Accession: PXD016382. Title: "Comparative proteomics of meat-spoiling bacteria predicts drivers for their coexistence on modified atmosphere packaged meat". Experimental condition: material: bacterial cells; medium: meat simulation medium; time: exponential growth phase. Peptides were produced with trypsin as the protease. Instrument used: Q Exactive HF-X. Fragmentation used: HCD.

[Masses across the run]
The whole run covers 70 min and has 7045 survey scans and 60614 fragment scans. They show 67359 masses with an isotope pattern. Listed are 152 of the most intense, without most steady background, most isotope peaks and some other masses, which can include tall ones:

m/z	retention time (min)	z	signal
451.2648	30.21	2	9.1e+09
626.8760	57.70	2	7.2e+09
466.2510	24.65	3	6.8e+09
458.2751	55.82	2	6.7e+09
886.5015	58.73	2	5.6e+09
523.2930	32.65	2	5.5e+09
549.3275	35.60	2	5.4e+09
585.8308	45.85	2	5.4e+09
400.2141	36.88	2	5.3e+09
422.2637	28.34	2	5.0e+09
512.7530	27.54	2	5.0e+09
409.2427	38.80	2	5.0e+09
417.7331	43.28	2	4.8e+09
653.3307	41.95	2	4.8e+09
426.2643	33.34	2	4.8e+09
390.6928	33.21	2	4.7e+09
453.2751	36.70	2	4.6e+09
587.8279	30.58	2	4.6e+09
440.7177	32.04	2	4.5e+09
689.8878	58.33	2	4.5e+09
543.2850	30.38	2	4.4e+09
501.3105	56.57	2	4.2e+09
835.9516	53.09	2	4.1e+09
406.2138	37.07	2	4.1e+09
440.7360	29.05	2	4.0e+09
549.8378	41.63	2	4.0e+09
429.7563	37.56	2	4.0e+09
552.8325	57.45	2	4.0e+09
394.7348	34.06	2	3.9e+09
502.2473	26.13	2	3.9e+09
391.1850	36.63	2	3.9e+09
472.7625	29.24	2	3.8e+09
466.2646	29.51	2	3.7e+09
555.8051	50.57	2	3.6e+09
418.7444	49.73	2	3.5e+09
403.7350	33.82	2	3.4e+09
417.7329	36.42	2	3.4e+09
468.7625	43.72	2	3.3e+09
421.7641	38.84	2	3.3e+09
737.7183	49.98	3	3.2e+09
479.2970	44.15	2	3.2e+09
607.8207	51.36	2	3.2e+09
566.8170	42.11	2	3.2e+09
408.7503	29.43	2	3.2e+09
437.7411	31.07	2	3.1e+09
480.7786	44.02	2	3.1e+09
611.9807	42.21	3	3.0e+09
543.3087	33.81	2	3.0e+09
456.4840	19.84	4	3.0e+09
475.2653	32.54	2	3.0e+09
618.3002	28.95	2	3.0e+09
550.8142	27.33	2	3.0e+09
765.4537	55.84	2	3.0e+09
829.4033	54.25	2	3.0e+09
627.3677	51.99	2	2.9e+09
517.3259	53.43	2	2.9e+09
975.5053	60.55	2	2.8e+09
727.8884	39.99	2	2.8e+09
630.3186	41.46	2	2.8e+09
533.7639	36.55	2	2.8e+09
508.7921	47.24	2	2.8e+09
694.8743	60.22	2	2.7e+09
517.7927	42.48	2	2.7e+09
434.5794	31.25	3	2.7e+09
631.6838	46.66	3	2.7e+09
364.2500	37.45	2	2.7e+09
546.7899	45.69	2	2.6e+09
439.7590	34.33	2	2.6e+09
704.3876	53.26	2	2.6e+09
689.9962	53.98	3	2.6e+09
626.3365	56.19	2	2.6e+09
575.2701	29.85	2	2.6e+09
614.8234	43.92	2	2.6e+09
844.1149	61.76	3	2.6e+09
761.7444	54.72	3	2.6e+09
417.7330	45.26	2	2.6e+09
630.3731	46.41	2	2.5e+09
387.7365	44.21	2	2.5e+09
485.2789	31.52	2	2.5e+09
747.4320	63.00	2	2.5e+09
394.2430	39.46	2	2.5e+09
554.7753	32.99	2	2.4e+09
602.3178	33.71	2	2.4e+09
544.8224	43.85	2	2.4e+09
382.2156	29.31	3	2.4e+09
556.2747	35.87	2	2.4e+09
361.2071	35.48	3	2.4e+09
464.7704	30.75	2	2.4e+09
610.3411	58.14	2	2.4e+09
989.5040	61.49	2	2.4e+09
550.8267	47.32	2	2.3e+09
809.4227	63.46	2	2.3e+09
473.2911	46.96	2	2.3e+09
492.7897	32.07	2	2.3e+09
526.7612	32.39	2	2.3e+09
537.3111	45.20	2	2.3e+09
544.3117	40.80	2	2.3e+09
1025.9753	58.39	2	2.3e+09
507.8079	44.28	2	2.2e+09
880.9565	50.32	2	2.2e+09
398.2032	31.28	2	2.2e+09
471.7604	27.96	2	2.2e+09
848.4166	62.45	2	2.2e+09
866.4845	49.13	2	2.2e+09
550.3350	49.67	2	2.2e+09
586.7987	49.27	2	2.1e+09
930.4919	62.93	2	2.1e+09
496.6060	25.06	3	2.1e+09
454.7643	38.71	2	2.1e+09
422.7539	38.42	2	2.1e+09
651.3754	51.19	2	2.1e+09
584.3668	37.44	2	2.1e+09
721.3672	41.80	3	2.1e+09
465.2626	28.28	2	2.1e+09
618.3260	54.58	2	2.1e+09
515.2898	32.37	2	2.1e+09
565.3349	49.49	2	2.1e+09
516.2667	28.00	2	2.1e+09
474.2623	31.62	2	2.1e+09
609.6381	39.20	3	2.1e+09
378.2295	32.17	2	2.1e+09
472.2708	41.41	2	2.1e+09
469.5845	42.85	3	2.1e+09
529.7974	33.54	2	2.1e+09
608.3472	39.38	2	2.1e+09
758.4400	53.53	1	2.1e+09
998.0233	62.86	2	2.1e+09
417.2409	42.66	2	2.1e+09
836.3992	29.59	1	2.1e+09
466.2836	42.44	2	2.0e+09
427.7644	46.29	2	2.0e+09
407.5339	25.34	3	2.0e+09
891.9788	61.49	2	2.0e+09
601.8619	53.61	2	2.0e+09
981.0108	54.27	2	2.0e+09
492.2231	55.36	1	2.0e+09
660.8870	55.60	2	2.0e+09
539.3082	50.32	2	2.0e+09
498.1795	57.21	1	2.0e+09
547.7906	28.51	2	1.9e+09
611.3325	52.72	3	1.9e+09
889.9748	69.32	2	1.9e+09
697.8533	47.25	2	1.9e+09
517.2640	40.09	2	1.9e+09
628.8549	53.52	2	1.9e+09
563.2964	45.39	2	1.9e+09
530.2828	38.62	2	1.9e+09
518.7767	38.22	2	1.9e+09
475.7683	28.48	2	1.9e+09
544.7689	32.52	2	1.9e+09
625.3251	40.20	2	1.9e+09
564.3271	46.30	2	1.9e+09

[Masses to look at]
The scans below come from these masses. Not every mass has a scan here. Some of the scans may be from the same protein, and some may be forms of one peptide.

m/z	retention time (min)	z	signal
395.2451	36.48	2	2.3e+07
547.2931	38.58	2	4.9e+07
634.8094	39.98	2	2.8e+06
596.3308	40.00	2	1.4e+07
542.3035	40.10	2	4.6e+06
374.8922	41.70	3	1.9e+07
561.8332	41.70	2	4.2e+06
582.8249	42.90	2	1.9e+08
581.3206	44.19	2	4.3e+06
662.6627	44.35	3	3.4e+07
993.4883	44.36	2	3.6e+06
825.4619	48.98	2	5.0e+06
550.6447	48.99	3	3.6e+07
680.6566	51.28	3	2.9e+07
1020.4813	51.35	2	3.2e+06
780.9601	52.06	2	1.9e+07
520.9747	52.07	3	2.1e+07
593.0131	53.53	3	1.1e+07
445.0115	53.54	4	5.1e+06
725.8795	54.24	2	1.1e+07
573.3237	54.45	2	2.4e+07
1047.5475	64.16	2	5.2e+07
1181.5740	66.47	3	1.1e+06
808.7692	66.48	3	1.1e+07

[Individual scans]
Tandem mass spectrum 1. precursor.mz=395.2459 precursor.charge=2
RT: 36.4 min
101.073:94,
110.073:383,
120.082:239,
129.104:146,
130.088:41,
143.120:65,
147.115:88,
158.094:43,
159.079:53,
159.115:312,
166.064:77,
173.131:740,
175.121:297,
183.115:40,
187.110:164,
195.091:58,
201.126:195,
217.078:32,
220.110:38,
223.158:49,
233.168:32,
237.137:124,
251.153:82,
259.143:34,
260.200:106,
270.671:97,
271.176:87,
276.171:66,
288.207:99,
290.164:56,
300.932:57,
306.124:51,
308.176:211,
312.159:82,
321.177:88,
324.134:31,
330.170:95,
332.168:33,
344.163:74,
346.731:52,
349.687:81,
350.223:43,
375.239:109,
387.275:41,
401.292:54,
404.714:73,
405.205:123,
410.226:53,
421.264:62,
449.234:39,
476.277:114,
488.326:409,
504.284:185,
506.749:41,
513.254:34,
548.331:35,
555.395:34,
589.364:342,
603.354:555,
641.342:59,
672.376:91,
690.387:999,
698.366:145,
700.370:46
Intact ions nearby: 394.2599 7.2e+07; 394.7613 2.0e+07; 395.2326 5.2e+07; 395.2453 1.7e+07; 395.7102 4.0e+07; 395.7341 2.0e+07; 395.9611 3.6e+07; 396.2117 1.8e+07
Fragment matches:
* 147.115 = y1 +K
* 260.200 = y2 +I
* 476.277 = y4 +SE
* 589.364 = y5 +I
* 201.126 = b2 +TV
* 129.104 = y1-H2O
* 130.088 = y1-NH3
* 183.115 = b2-H2O
* 173.131 = a2
Matches: {"TVISEIK": 0.95}
Source protein: DNA topoisomerase 4 subunit A (parC, A0A9Q3XTS9)
Likely co-fragmented peptide: AVHLFDAQGHEVTR [z=4] - y1 175.121, y2 276.171, b3 308.176, y3 375.239, b4 421.264, y4 504.284, y5 641.342, y6 698.366

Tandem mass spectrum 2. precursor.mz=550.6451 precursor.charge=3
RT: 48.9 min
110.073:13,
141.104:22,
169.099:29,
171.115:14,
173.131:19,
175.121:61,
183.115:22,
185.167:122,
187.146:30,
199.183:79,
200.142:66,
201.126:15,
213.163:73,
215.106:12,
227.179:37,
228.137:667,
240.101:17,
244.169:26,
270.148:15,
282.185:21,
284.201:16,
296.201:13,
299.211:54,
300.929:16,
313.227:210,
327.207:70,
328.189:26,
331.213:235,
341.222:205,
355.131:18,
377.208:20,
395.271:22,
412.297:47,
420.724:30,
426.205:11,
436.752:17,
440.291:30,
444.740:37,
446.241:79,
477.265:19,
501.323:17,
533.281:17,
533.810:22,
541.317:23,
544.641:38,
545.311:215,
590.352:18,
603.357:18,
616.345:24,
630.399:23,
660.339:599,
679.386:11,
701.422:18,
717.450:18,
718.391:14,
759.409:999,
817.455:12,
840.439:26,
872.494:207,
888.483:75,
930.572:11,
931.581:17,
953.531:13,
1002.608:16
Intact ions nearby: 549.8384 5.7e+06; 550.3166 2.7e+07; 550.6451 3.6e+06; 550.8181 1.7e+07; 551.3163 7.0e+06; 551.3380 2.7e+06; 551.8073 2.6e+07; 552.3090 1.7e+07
Fragment matches:
* 175.121 = y1 +R
* 501.323 = y5
* 616.345 = y6 +D
* 377.208 = y7^2+ +H
* 840.439 = y8 +S
* 420.724 = y8^2+
* 953.531 = y9 +L
* 477.265 = y9^2+
* 533.810 = y10^2+ +L
* 590.352 = y11^2+ +L
* 240.101 = b2-NH3
* 355.131 = b3-NH3
* 679.386 = b6-H2O
* 544.641 = prec-H2O^3+
* 110.073 = imm(H)
Matches: {"QQDVLLLSHDGVGLR": 0.90}
Source protein: DNA topoisomerase 4 subunit A (parC, A0A9Q3XTS9)

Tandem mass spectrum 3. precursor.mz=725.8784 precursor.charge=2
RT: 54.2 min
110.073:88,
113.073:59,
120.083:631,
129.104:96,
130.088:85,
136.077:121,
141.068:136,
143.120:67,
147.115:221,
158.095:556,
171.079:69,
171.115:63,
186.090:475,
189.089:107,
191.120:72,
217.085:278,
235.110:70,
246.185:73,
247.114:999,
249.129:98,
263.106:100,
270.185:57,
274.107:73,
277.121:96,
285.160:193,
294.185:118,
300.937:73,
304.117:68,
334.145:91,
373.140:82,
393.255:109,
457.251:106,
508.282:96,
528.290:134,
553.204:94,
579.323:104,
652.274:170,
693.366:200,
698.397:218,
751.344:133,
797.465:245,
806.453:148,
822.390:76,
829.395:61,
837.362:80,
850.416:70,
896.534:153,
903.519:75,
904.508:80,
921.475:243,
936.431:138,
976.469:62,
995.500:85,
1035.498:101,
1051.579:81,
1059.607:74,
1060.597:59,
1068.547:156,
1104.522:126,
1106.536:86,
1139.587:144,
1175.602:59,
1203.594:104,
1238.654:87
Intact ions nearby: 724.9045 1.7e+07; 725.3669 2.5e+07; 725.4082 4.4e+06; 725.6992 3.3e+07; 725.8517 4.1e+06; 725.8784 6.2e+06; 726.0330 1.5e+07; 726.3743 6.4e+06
Fragment matches:
* 147.115 = y1 +K
* 294.185 = y2 +F
* 457.251 = y3 +Y
* 528.290 = y4 +A
* 698.397 = y6 +GI
* 797.465 = y7 +V
* 896.534 = y8 +V
* 1059.607 = y9 +Y
* 217.085 = b2 +TD
* 304.117 = b3 +S
* 129.104 = y1-H2O
* 130.088 = y1-NH3
* 373.140 = b4-H2O
* 189.089 = a2
* 270.185 = int VGI
* 120.083 = imm(F)
* 136.077 = imm(Y)
Matches: {"TDSSYVVGIAYFK picked at isotope +1": 0.99}
Source protein: DNA topoisomerase 4 subunit A (parC, A0A9Q3XTS9)

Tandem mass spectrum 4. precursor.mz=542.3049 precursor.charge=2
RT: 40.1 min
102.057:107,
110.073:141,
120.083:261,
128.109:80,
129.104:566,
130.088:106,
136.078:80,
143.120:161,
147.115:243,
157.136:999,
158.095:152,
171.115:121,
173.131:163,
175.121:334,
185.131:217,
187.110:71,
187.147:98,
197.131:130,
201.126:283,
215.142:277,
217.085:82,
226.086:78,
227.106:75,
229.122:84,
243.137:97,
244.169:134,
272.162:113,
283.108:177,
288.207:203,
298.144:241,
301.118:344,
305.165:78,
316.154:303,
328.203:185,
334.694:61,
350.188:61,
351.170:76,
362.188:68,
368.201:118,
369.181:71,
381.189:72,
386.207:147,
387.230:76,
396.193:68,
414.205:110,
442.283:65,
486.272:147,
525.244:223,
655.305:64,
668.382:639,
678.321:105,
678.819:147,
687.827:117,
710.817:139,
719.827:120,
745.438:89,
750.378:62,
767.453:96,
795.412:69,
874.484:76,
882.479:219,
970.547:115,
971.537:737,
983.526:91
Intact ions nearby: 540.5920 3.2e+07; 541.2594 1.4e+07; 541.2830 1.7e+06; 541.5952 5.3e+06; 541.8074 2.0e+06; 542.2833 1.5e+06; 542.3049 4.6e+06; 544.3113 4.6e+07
Fragment matches:
* 175.121 = y1 +R
* 442.283 = y4 +IGP
* 668.382 = y6 +PE
* 334.694 = y6^2+
* 767.453 = y7 +V
* 882.479 = y8 +D
* 983.526 = y9 +T
* 201.126 = b2 +VT
* 316.154 = b3 +D
* 158.095 = y1-NH3
* 298.144 = b3-H2O
* 173.131 = a2
* 102.057 = imm(E)
Matches: {"VTDVPEIGPR picked at isotope +1": 0.99}
Source protein: DNA topoisomerase 4 subunit A (parC, A0A9Q3XTS9)

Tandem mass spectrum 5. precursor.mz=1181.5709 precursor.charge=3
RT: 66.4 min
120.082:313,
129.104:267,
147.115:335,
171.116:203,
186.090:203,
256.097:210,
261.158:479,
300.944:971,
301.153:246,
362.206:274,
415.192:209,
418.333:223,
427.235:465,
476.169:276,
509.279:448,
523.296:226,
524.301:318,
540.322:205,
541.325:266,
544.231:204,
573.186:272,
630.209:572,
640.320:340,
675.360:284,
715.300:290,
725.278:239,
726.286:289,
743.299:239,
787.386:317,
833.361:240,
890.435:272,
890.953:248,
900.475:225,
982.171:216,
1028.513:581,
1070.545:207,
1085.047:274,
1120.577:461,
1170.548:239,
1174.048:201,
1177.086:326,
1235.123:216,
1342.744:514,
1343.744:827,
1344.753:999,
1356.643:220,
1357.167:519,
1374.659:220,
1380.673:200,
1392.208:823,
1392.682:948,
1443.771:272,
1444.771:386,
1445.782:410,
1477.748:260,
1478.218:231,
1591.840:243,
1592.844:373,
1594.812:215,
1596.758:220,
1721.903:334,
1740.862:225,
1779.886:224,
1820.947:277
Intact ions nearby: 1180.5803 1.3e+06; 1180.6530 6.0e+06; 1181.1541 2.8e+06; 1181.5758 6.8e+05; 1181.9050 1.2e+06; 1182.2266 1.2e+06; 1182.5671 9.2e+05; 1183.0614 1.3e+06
Fragment matches:
* 147.115 = y1 +K
* 261.158 = y2 +N
* 362.206 = y3 +T
* 509.279 = y4 +F
* 640.320 = y5 +M
* 787.386 = y6 +F
* 900.475 = y7 +L
* 1594.812 = y13
* 1779.886 = y15 +GQ
* 890.435 = y15^2+
* 1028.513 = y17^2+ +FE
* 1085.047 = y18^2+ +I
* 1120.577 = y19^2+ +A
* 1177.086 = y20^2+ +L
* 1356.643 = y23^2+ +EDD
* 1392.208 = y24^2+ +A
* 476.169 = b5
* 129.104 = y1-H2O
* 256.097 = b3-H2O
* 573.186 = b6-NH3
* 630.209 = b7-NH3
* 743.299 = b8-NH3
* 120.082 = imm(F)
Matches: {"ASDSDNGLAEDDLAIFEGQLNTTQHLFMFTNK": 0.90}
Source protein: DNA topoisomerase 4 subunit A (parC, A0A9Q3XTS9)

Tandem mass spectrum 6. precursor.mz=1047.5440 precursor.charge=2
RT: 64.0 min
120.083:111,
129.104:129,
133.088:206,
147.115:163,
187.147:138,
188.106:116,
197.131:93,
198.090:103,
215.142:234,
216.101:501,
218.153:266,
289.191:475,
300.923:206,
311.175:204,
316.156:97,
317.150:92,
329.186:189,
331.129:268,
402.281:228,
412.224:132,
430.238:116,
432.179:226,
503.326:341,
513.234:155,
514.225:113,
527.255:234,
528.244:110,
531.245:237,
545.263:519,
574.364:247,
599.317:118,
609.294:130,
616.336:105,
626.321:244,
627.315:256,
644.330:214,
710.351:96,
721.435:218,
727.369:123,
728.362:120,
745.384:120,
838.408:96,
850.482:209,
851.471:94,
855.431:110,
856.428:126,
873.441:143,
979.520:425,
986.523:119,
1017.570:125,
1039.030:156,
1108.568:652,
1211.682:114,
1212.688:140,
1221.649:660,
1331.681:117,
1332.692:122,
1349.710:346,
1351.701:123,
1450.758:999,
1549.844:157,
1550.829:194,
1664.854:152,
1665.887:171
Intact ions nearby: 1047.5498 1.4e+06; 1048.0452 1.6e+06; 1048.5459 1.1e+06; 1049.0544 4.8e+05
Fragment matches:
* 147.115 = y1 +K
* 218.153 = y2 +A
* 289.191 = y3 +A
* 402.281 = y4 +L
* 503.326 = y5 +T
* 574.364 = y6 +A
* 721.435 = y7 +F
* 850.482 = y8 +E
* 979.520 = y9 +E
* 1108.568 = y10 +E
* 1221.649 = y11 +L
* 1349.710 = y12 +Q
* 1450.758 = y13 +T
* 1549.844 = y14 +V
* 1664.854 = y15 +D
* 215.142 = b2 +LT
* 329.186 = b3 +N
* 430.238 = b4 +T
* 545.263 = b5 +D
* 644.330 = b6 +V
* 745.384 = b7 +T
* 873.441 = b8 +Q
* 986.523 = b9 +L
* 129.104 = y1-H2O
* 1332.692 = y12-NH3
* 197.131 = b2-H2O
* 311.175 = b3-H2O
* 412.224 = b4-H2O
* 527.255 = b5-H2O
* 528.244 = b5-NH3
* 626.321 = b6-H2O
* 627.315 = b6-NH3
* 727.369 = b7-H2O
* 728.362 = b7-NH3
* 855.431 = b8-H2O
* 856.428 = b8-NH3
* 187.147 = a2
* 616.336 = a6
* 1039.030 = prec-NH3^2+
* 188.106 = int TN-CO
* 198.090 = int TN-H2O
* 216.101 = int TN
* 316.156 = int TDV
* 317.150 = int TNT
* 331.129 = int NTD
* 432.179 = int TNTD
* 120.083 = imm(F)
Matches: {"LTNTDVTQLEEEFATLAAK": 0.99}
Source protein: DNA topoisomerase 4 subunit A (parC, A0A9Q3XTS9)

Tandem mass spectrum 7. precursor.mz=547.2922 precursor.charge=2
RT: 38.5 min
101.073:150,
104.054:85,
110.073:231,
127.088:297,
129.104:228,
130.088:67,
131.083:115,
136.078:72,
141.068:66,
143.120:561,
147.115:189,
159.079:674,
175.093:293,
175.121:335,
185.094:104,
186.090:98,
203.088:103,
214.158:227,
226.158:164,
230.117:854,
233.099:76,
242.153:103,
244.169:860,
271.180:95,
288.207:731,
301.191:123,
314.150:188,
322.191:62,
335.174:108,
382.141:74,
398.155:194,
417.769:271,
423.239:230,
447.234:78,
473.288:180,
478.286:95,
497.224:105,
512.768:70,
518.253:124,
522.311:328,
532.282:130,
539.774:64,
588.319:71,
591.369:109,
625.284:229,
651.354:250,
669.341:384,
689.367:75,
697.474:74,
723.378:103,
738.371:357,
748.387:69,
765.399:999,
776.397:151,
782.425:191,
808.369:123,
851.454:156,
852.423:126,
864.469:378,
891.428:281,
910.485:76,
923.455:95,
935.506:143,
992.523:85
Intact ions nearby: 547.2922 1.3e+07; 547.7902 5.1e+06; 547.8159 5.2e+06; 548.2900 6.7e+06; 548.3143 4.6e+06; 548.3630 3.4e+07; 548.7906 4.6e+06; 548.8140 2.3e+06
Fragment matches:
* 175.121 = y1 +R
* 322.191 = y2 +F
* 423.239 = y3 +T
* 522.311 = y4 +V
* 651.354 = y5 +E
* 765.399 = y6 +N
* 864.469 = y7 +V
* 935.506 = y8 +A
* 992.523 = y9 +G
* 159.079 = b2 +TG
* 230.117 = b3 +A
* 141.068 = b2-H2O
* 131.083 = a2
Matches: {"TGAVNEVTFR": 0.90}

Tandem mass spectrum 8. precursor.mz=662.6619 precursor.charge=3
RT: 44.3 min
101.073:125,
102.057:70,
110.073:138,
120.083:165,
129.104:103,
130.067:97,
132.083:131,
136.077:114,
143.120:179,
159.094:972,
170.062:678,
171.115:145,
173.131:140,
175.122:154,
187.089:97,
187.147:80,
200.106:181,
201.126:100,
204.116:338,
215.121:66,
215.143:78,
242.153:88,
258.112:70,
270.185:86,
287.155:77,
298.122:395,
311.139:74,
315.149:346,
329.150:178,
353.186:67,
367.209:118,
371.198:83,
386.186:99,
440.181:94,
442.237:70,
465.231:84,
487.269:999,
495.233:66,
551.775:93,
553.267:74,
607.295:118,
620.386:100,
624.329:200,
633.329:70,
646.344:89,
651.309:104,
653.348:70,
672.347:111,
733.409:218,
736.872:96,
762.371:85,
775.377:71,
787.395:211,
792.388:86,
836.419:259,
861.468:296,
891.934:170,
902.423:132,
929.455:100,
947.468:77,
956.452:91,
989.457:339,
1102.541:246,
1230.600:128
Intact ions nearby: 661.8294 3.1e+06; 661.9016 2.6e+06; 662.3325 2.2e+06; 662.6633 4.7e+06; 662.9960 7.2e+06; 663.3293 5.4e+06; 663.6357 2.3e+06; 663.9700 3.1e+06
Fragment matches:
* 175.122 = y1 +R
* 487.269 = y4 +PSQ
* 624.329 = y5 +H
* 787.395 = y6 +Y
* 902.423 = y7 +D
* 989.457 = y8 +S
* 495.233 = y8^2+
* 1102.541 = y9 +L
* 551.775 = y9^2+
* 1230.600 = y10 +Q
* 672.347 = y11^2+ +L
* 736.872 = y12^2+ +E
* 836.419 = y14^2+ +AQ
* 315.149 = b2 +WQ
* 386.186 = b3 +A
* 792.388 = y13-NH3^2+
* 891.934 = y15-NH3^2+
* 298.122 = b2-NH3
* 287.155 = a2
* 173.131 = int LS-CO
* 200.106 = int QA
* 201.126 = int LS
* 242.153 = int LQ
* 258.112 = int QE
* 311.139 = int AQE-H2O
* 329.150 = int AQE
* 353.186 = int QEL-H2O
* 371.198 = int QEL
* 442.237 = int AQEL
* 101.073 = imm(Q)
* 102.057 = imm(E)
* 110.073 = imm(H)
* 136.077 = imm(Y)
* 159.094 = imm(W)
Matches: {"WQAQELQLSDYHPSQR": 0.99}
Source protein: DNA topoisomerase 4 subunit A (parC, A0A9Q3XTS9)

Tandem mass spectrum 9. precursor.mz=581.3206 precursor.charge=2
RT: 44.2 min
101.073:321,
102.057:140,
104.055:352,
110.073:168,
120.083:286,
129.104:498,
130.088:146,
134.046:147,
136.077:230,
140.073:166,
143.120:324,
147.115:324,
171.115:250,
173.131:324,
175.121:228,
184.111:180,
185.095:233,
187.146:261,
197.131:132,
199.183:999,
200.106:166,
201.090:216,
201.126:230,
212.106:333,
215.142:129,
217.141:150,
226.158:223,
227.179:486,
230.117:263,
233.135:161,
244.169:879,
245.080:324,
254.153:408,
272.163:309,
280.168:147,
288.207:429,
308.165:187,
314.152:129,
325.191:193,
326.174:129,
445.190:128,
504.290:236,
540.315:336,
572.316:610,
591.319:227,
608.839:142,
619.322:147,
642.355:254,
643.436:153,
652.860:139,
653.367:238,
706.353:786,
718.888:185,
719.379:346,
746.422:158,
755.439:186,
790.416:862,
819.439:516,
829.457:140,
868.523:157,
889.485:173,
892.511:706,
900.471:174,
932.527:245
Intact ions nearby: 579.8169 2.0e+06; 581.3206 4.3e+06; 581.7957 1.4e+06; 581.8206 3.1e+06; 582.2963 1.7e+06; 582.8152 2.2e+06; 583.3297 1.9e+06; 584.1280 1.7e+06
Fragment matches:
* 147.115 = y1 +K
* 244.169 = y2 +P
* 504.290 = y4 +M[Oxidation]L
* 619.322 = y5 +D
* 706.353 = y6 +S
* 819.439 = y7 +L
* 932.527 = y8 +I
* 230.117 = b2 +QT
* 129.104 = y1-H2O
* 130.088 = y1-NH3
* 226.158 = y2-H2O
* 642.355 = y6-CH4SO
* 755.439 = y7-CH4SO
* 868.523 = y8-CH4SO
* 212.106 = b2-H2O
* 325.191 = b3-H2O
* 326.174 = b3-NH3
* 101.073 = a1
* 572.316 = prec-H2O^2+
* 104.055 = imm(M)
Matches: {"QTILSDM[Oxidation]LPK": 0.99}
Source protein: DNA topoisomerase 4 subunit A (parC, A0A9Q3XTS9)
Likely co-fragmented peptide: GLTVAQSTDLR [z=2] - b2 171.115, y1 175.121, b3 272.163, y2 288.207, y5 591.319, y6 719.379, y7 790.416, y8 889.485

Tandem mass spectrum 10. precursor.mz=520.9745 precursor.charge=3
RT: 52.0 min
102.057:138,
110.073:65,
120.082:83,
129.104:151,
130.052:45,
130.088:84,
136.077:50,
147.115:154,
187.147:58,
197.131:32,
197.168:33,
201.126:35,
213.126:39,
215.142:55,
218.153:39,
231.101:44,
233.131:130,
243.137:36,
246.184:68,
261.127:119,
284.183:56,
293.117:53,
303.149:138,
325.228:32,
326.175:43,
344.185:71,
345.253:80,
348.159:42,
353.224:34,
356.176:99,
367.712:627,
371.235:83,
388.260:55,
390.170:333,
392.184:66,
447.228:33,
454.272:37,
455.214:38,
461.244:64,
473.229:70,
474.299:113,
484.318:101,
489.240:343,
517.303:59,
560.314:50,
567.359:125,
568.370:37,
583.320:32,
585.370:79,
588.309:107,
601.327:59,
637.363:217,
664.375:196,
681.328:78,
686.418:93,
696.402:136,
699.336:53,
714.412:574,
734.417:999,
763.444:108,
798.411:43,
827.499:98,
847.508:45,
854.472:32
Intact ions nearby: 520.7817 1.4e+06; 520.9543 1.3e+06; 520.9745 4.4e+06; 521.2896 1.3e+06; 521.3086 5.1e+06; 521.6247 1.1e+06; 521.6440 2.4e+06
Fragment matches:
* 147.115 = y1 +K
* 246.184 = y2 +V
* 345.253 = y3 +V
* 474.299 = y4 +E
* 637.363 = y5 +Y
* 734.417 = y6 +P
* 367.712 = y6^2+
* 847.508 = y7 +L
* 371.235 = b3 +KIE
* 484.318 = b4 +I
* 585.370 = b5 +T
* 714.412 = b6 +E
* 827.499 = b7 +L
* 129.104 = y1-H2O
* 130.088 = y1-NH3
* 353.224 = b3-H2O
* 567.359 = b5-H2O
* 284.183 = b5-H2O^2+
* 696.402 = b6-H2O
* 686.418 = a6
* 187.147 = int IT-CO
* 197.131 = int IT-H2O
* 215.142 = int IT
* 231.101 = int TE
* 233.131 = int PY-CO
* 243.137 = int IE
* 261.127 = int PY
* 293.117 = int YE
* 326.175 = int EIT-H2O
* 344.185 = int EIT
* 390.170 = int PYE
* 392.184 = int YEV
* 473.229 = int EITE
* 489.240 = int PYEV
* 588.309 = int PYEVV
* 102.057 = imm(E)
* 136.077 = imm(Y)
Matches: {"KIEITELPYEVVK": 0.99}
Source protein: DNA topoisomerase 4 subunit A (parC, A0A9Q3XTS9)
Likely co-fragmented peptide: EKADPASVVFEAVAK [z=3] - y2 218.153, y4 388.260, y5 517.303, y6 664.375, b7 699.336, y7 763.444, b8 798.411

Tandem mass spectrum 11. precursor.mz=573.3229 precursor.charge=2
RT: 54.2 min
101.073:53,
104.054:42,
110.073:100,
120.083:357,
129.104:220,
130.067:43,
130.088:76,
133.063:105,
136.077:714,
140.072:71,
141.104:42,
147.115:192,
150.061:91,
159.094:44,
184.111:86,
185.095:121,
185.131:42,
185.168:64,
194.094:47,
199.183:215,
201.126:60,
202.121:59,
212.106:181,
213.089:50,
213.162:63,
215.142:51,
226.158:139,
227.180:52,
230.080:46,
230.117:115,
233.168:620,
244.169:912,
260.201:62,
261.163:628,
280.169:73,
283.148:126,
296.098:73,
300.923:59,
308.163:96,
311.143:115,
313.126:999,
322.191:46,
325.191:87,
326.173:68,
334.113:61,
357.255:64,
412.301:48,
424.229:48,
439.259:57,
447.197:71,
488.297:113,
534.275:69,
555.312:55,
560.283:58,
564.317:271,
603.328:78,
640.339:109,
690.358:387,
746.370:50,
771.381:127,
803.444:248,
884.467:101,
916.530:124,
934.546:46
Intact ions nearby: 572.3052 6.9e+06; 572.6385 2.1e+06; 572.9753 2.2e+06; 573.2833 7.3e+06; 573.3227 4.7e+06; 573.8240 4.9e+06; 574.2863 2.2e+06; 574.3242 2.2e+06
Compared with scan 9, this peptide measures about 16.00 Da lighter. The peaks in common include that scan's b2, y1 and y2. Shifted by that mass: scan 9's y4 to 488.297, y5 to 603.328, y6 to 690.358, y7 to 803.444, y8 to 916.530.
Fragment matches:
* 147.115 = y1 +K
* 244.169 = y2 +P
* 357.255 = y3 +L
* 488.297 = y4 +M
* 603.328 = y5 +D
* 690.358 = y6 +S
* 803.444 = y7 +L
* 916.530 = y8 +I
* 230.117 = b2 +QT
* 129.104 = y1-H2O
* 130.088 = y1-NH3
* 226.158 = y2-H2O
* 212.106 = b2-H2O
* 213.089 = b2-NH3
* 325.191 = b3-H2O
* 326.173 = b3-NH3
* 439.259 = b4-NH3
* 640.339 = b6-H2O
* 771.381 = b7-H2O
* 884.467 = b8-H2O
* 101.073 = a1
* 202.121 = a2
* 564.317 = prec-H2O^2+
* 334.113 = int SDM
* 447.197 = int LSDM
* 104.054 = imm(M)
Matches: {"QTILSDMLPK": 0.99}
Source protein: DNA topoisomerase 4 subunit A (parC, A0A9Q3XTS9)

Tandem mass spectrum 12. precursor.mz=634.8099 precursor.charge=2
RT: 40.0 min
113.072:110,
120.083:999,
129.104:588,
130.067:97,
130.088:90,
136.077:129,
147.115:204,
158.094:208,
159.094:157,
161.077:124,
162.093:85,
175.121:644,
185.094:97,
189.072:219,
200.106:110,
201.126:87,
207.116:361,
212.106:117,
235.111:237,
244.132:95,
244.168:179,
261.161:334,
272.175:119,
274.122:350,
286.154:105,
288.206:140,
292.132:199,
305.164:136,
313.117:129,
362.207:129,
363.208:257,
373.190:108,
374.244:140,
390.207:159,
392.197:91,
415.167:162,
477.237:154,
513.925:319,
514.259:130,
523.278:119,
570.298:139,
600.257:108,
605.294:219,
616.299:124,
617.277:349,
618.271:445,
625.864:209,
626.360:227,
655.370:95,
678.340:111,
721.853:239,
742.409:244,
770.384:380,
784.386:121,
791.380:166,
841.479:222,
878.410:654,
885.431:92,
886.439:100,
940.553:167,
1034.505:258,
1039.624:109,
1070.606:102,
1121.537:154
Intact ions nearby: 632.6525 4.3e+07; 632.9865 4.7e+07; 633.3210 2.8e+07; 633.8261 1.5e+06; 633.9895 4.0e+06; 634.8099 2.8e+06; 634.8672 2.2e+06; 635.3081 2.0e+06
Fragment matches:
* 147.115 = y1 +K
* 362.207 = y3 +SQ
* 477.237 = y4 +D
* 605.294 = y5 +Q
* 791.380 = y6 +W
* 878.410 = y7 +S
* 1034.505 = y9 +GV
* 1121.537 = y10 +S
* 235.111 = b2 +FS
* 292.132 = b3 +G
* 129.104 = y1-H2O
* 130.088 = y1-NH3
* 274.122 = b3-H2O
* 373.190 = b4-H2O
* 207.116 = a2
* 244.132 = int SGV
* 120.083 = imm(F)
* 159.094 = imm(W)
Matches: {"FSGVSWQDSQK": 0.99}
Source protein: Predicted tyrosine transporter, NhaC family (C122C_1700, A0ABM9V842)
Likely co-fragmented peptide: QTVVVSHFVPR [z=2] - y1 175.121, y2 272.175, y6 742.409, y7 841.479, y8 940.553, y9 1039.624

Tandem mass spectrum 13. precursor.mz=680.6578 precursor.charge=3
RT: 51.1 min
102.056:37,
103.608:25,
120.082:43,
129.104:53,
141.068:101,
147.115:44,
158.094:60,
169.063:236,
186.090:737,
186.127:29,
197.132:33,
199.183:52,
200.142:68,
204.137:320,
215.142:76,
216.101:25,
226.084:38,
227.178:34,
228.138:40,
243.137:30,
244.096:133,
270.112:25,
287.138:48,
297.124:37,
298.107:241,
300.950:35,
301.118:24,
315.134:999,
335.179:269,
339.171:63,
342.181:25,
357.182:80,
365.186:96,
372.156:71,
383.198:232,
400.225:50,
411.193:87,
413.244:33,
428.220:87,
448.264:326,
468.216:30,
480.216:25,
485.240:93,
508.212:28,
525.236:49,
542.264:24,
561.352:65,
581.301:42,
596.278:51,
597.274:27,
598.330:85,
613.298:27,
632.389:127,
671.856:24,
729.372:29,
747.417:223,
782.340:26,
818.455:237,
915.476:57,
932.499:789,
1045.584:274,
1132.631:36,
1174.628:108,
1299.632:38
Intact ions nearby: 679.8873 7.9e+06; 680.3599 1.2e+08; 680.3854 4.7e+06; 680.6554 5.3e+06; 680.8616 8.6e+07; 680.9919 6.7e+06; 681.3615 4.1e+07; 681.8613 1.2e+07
Fragment matches:
* 468.216 = y7^2+
* 525.236 = y8^2+ +N
* 227.178 = b2 +IL
* 158.094 = y1-NH3
* 199.183 = a2
* 120.082 = imm(F)
Matches: {"ILFAMDQDGNTFDHPYR": 0.60}
Source protein: DNA topoisomerase 4 subunit A (parC, A0A9Q3XTS9), if the peptide is right

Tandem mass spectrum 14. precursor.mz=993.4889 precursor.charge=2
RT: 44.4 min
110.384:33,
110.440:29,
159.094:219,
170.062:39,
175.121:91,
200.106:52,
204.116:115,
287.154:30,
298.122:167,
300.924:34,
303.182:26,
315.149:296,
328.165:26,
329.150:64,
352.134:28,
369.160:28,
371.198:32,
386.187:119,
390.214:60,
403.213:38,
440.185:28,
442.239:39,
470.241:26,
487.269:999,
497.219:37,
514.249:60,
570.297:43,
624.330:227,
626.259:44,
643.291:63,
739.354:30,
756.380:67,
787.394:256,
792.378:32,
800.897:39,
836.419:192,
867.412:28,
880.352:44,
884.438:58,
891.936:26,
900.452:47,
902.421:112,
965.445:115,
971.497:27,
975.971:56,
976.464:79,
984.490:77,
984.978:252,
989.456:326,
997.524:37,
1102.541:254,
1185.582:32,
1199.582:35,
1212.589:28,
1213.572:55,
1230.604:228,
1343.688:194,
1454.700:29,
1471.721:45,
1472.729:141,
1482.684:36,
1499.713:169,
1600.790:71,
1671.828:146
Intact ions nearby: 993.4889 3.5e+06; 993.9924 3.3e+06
The same neutral mass as scan 8, at another charge and at about the same time. The peaks in common include that scan's y4, y5, y6, y7, y8, y9, y10 and y14^2+.
Fragment matches:
* 175.121 = y1 +R
* 303.182 = y2 +Q
* 390.214 = y3 +S
* 487.269 = y4 +P
* 624.330 = y5 +H
* 787.394 = y6 +Y
* 902.421 = y7 +D
* 989.456 = y8 +S
* 1102.541 = y9 +L
* 1230.604 = y10 +Q
* 1343.688 = y11 +L
* 1472.729 = y12 +E
* 1600.790 = y13 +Q
* 800.897 = y13^2+
* 1671.828 = y14 +A
* 836.419 = y14^2+
* 900.452 = y15^2+ +Q
* 315.149 = b2 +WQ
* 386.187 = b3 +A
* 514.249 = b4 +Q
* 643.291 = b5 +E
* 756.380 = b6 +L
* 884.438 = b7 +Q
* 997.524 = b8 +L
* 1199.582 = b10 +SD
* 1499.713 = b12 +YH
* 470.241 = y4-NH3
* 1212.589 = y10-H2O
* 1213.572 = y10-NH3
* 891.936 = y15-NH3^2+
* 298.122 = b2-NH3
* 369.160 = b3-NH3
* 497.219 = b4-NH3
* 626.259 = b5-NH3
* 739.354 = b6-NH3
* 867.412 = b7-NH3
* 1482.684 = b12-NH3
* 287.154 = a2
* 1471.721 = a12
* 984.490 = prec-H2O^2+
* 984.978 = prec-NH3^2+
* 200.106 = int QA
* 328.165 = int QAQ
* 329.150 = int AQE
* 371.198 = int QEL
* 442.239 = int AQEL
* 159.094 = imm(W)
Matches: {"WQAQELQLSDYHPSQR": 0.99}
Source protein: DNA topoisomerase 4 subunit A (parC, A0A9Q3XTS9)

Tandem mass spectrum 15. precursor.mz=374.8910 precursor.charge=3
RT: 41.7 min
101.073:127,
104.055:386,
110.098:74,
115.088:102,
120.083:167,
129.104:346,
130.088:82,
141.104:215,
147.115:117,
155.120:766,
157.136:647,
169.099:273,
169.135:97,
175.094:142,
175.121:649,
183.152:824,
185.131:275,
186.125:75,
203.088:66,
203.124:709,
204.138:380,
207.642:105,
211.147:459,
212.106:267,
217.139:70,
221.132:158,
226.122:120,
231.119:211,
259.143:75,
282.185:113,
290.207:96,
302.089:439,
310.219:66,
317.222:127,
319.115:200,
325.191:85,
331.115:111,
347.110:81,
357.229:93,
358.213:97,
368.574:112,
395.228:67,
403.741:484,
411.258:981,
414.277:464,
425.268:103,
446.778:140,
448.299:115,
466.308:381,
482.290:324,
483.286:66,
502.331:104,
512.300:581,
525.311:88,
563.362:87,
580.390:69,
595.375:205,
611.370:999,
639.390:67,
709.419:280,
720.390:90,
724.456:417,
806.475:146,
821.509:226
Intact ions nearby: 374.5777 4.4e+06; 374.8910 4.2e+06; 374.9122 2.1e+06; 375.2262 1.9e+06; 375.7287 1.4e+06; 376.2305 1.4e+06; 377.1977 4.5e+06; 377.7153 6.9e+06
Fragment matches:
* 175.121 = y1 +R
* 425.268 = y3 +HL
* 512.300 = y4 +S
* 724.456 = y6 +IV
* 821.509 = y7 +P
* 411.258 = y7^2+
* 446.778 = y8^2+ +A
* 231.119 = b2 +VM
* 611.370 = b6
* 203.124 = a2
* 282.185 = int API
* 310.219 = int PIV
* 104.055 = imm(M)
Matches: {"VMAPIVSHLR": 0.99}
Source protein: Predicted tyrosine transporter, NhaC family (C122C_1700, A0ABM9V842)
Likely co-fragmented peptide: ALMPNIAHVR [z=3] - b2 185.131, y4 482.290, y5 595.375, y6 709.419, y7 806.475

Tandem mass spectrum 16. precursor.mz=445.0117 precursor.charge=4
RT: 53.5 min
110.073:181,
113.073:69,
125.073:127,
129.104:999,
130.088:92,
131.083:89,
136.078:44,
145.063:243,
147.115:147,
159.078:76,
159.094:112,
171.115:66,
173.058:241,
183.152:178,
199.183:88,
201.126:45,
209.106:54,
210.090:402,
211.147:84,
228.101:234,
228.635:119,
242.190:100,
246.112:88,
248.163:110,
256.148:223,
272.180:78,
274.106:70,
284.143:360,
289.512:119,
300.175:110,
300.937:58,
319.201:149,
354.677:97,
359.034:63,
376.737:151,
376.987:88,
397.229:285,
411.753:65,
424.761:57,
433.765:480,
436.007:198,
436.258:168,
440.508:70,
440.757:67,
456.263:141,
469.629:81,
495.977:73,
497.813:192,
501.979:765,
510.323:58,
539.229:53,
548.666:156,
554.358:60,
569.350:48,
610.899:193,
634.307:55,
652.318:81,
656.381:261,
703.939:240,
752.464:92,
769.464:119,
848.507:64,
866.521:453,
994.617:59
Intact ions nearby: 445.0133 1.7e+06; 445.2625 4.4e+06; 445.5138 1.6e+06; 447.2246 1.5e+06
Fragment matches:
* 147.115 = y1 +K
* 248.163 = y2 +T
* 319.201 = y3 +A
* 456.263 = y4 +H
* 228.635 = y4^2+
* 569.350 = y5 +I
* 656.381 = y6 +S
* 769.464 = y7 +L
* 866.521 = y8 +P
* 433.765 = y8^2+
* 289.512 = y8^3+
* 994.617 = y9 +K
* 497.813 = y9^2+
* 554.358 = y10^2+ +I
* 610.899 = y11^2+ +L
* 703.939 = y12^2+ +W
* 469.629 = y12^3+
* 752.464 = y13^2+ +P
* 501.979 = y13^3+
* 376.737 = y13^4+
* 173.058 = b2 +N[Deamidated]G
* 274.106 = b3 +T
* 129.104 = y1-H2O
* 130.088 = y1-NH3
* 848.507 = y8-H2O
* 424.761 = y8-H2O^2+
* 539.229 = b5-H2O
* 652.318 = b6-H2O
* 145.063 = a2
* 246.112 = a3
* 440.508 = prec-H2O^4+
* 440.757 = prec-NH3^4+
* 131.083 = int GT-CO
* 159.078 = int GT
* 183.152 = int PL-CO
* 201.126 = int LS
* 209.106 = int HA
* 211.147 = int PL
* 242.190 = int IK
* 256.148 = int PW-CO
* 272.180 = int WL-CO
* 284.143 = int PW
* 300.175 = int WL
* 397.229 = int PWL
* 110.073 = imm(H)
* 159.094 = imm(W)
* 376.987 = y13^4+ isotope
Matches: {"N[Deamidated]GTPWLIKPLSIHATK": 0.90}
Source protein: DNA topoisomerase 4 subunit A (parC, A0A9Q3XTS9)

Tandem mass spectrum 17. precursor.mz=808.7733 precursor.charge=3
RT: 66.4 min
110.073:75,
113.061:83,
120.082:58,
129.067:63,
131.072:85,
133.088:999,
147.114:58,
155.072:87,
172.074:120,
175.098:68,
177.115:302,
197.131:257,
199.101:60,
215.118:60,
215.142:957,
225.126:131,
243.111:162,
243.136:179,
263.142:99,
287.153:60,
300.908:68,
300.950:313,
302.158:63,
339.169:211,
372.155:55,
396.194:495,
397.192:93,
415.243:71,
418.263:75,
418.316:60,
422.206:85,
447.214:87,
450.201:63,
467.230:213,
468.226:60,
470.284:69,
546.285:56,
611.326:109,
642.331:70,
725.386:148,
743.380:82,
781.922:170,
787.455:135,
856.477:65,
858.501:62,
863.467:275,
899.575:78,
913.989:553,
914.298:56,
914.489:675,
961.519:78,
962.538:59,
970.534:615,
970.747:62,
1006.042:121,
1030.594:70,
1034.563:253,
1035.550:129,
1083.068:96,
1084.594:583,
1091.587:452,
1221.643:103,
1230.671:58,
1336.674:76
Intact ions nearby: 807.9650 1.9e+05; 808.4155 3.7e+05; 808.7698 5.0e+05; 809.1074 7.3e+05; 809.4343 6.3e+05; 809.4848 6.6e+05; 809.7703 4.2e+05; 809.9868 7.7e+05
Fragment matches:
* 787.455 = y7
* 858.501 = y8 +A
* 1084.594 = y10 +PE
* 1221.643 = y11 +H
* 611.326 = y11^2+
* 1336.674 = y12 +D
* 725.386 = y13^2+ +L
* 781.922 = y14^2+ +L
* 863.467 = y15^2+ +Y
* 913.989 = y16^2+ +T
* 970.534 = y17^2+ +L
* 1006.042 = y18^2+ +A
* 1034.563 = y19^2+ +G
* 1091.587 = y20^2+ +N
* 243.136 = b2 +EI
* 961.519 = y17-H2O^2+
* 1083.068 = y20-NH3^2+
* 225.126 = b2-H2O
* 339.169 = b3-H2O
* 396.194 = b4-H2O
* 467.230 = b5-H2O
* 215.142 = a2
* 129.067 = int GA
* 172.074 = int NG
* 243.111 = int NGA
* 110.073 = imm(H)
* 914.489 = y16^2+ isotope
Matches: {"EINGALTYLLDHPEAPLSALMR": 0.90}
Source protein: DNA topoisomerase 4 subunit A (parC, A0A9Q3XTS9)

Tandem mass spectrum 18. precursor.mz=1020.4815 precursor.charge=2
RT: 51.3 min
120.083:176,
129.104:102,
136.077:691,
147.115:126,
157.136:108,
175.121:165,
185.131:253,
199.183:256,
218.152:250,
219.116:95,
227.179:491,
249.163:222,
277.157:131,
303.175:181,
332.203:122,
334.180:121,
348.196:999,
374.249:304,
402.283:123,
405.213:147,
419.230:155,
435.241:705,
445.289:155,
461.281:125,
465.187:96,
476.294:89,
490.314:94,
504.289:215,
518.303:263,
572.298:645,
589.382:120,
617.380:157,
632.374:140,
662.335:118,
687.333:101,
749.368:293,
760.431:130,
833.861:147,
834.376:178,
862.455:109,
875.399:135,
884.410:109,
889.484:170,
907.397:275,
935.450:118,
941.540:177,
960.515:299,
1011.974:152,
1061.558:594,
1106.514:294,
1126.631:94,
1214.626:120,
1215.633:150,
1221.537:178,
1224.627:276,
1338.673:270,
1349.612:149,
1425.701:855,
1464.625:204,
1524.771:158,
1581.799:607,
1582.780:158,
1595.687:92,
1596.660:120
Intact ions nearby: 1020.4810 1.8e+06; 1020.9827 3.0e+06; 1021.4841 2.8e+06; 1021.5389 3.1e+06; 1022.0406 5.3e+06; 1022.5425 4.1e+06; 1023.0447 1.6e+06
Fragment matches:
* 175.121 = y1 +R
* 435.241 = y3 +PY
* 572.298 = y4 +H
* 687.333 = y5 +D
* 935.450 = y7 +TF
* 1106.514 = y9 +GN
* 1221.537 = y10 +D
* 1349.612 = y11 +Q
* 1464.625 = y12 +D
* 1595.687 = y13 +M
* 833.861 = y14^2+ +A
* 907.397 = y15^2+ +F
* 227.179 = b2 +IL
* 374.249 = b3 +F
* 445.289 = b4 +A
* 199.183 = a2
* 1011.974 = prec-NH3^2+
* 332.203 = int LFA
* 465.187 = int FAMD
* 120.083 = imm(F)
* 136.077 = imm(Y)
Matches: {"ILFAMDQDGNTFDHPYR": 0.99}
Source protein: DNA topoisomerase 4 subunit A (parC, A0A9Q3XTS9)

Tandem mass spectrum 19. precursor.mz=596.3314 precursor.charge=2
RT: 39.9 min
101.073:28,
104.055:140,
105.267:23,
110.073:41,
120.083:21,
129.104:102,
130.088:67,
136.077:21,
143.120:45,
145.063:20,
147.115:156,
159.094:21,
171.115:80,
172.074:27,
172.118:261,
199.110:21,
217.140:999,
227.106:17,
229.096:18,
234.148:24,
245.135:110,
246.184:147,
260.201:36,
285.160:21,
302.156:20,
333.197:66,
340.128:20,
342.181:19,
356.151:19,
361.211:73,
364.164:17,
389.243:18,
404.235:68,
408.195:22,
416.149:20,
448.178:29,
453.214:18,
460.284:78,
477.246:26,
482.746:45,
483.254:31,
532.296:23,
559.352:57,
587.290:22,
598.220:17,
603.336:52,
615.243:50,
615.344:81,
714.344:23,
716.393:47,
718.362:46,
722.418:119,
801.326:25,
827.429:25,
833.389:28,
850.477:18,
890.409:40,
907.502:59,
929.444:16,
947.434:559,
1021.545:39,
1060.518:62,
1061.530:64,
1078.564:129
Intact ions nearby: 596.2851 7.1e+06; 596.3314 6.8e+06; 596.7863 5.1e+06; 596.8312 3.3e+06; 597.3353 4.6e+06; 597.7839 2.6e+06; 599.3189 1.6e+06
Fragment matches:
* 147.115 = y1 +K
* 246.184 = y2 +V
* 361.211 = y3 +D
* 460.284 = y4 +V
* 559.352 = y5 +V
* 722.418 = y6 +Y
* 850.477 = y7 +Q
* 907.502 = y8 +G
* 1021.545 = y9 +N
* 1078.564 = y10 +G
* 171.115 = b2 +IG
* 285.160 = b3 +N
* 342.181 = b4 +G
* 129.104 = y1-H2O
* 130.088 = y1-NH3
* 1061.530 = y10-NH3
* 453.214 = b5-NH3
* 929.444 = b9-NH3
* 143.120 = a2
* 229.096 = int GNG
* 101.073 = imm(Q)
* 136.077 = imm(Y)
Matches: {"IGNGQYVVDVK": 0.99}
Source protein: DNA topoisomerase 4 subunit A (parC, A0A9Q3XTS9)

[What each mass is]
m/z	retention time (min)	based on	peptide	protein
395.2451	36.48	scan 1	TVISEIK	parC
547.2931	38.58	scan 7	TGAVNEVTFR	-
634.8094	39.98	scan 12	FSGVSWQDSQK	Predicted tyrosine transporter, NhaC family (A0ABM9V842)
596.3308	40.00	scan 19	IGNGQYVVDVK	parC
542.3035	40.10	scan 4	VTDVPEIGPR picked at isotope +1	parC
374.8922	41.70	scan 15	VMAPIVSHLR	Predicted tyrosine transporter, NhaC family (A0ABM9V842)
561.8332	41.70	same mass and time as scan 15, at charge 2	VMAPIVSHLR	Predicted tyrosine transporter, NhaC family (A0ABM9V842)
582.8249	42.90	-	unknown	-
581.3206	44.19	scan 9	QTILSDM[Oxidation]LPK	parC
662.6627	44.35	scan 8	WQAQELQLSDYHPSQR	parC
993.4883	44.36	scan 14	WQAQELQLSDYHPSQR	parC
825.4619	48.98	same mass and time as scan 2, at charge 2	QQDVLLLSHDGVGLR	parC
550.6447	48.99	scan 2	QQDVLLLSHDGVGLR	parC
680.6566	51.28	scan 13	ILFAMDQDGNTFDHPYR (uncertain)	parC, if the peptide is right
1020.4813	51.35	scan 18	ILFAMDQDGNTFDHPYR	parC
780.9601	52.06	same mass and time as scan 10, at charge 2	KIEITELPYEVVK	parC
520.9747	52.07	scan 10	KIEITELPYEVVK	parC
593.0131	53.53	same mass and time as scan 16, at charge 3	N[Deamidated]GTPWLIKPLSIHATK	parC
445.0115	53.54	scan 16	N[Deamidated]GTPWLIKPLSIHATK	parC
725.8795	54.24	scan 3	TDSSYVVGIAYFK picked at isotope +1	parC
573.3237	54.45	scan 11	QTILSDMLPK	parC
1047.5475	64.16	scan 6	LTNTDVTQLEEEFATLAAK	parC
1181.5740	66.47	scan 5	ASDSDNGLAEDDLAIFEGQLNTTQHLFMFTNK	parC
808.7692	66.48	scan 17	EINGALTYLLDHPEAPLSALMR	parC

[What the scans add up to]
- Scans 1, 2, 3, 4, 5, 6, 8, 9, 10, 11, 14, 16, 17, 18 and 19: 13 peptides of DNA topoisomerase 4 subunit A (parC, A0A9Q3XTS9). These scans cover residues 45-61, 186-207, 243-249, 254-266, 428-446, 523-554, 616-625, 639-651, 655-669, 672-681, 769-795 and 797-812 of its 812 residues. Scan 13 may belong here too.
- Scans 12 and 15: 2 peptides of Predicted tyrosine transporter, NhaC family (C122C_1700, A0ABM9V842). These scans cover residues 49-59 and 330-339 of its 453 residues.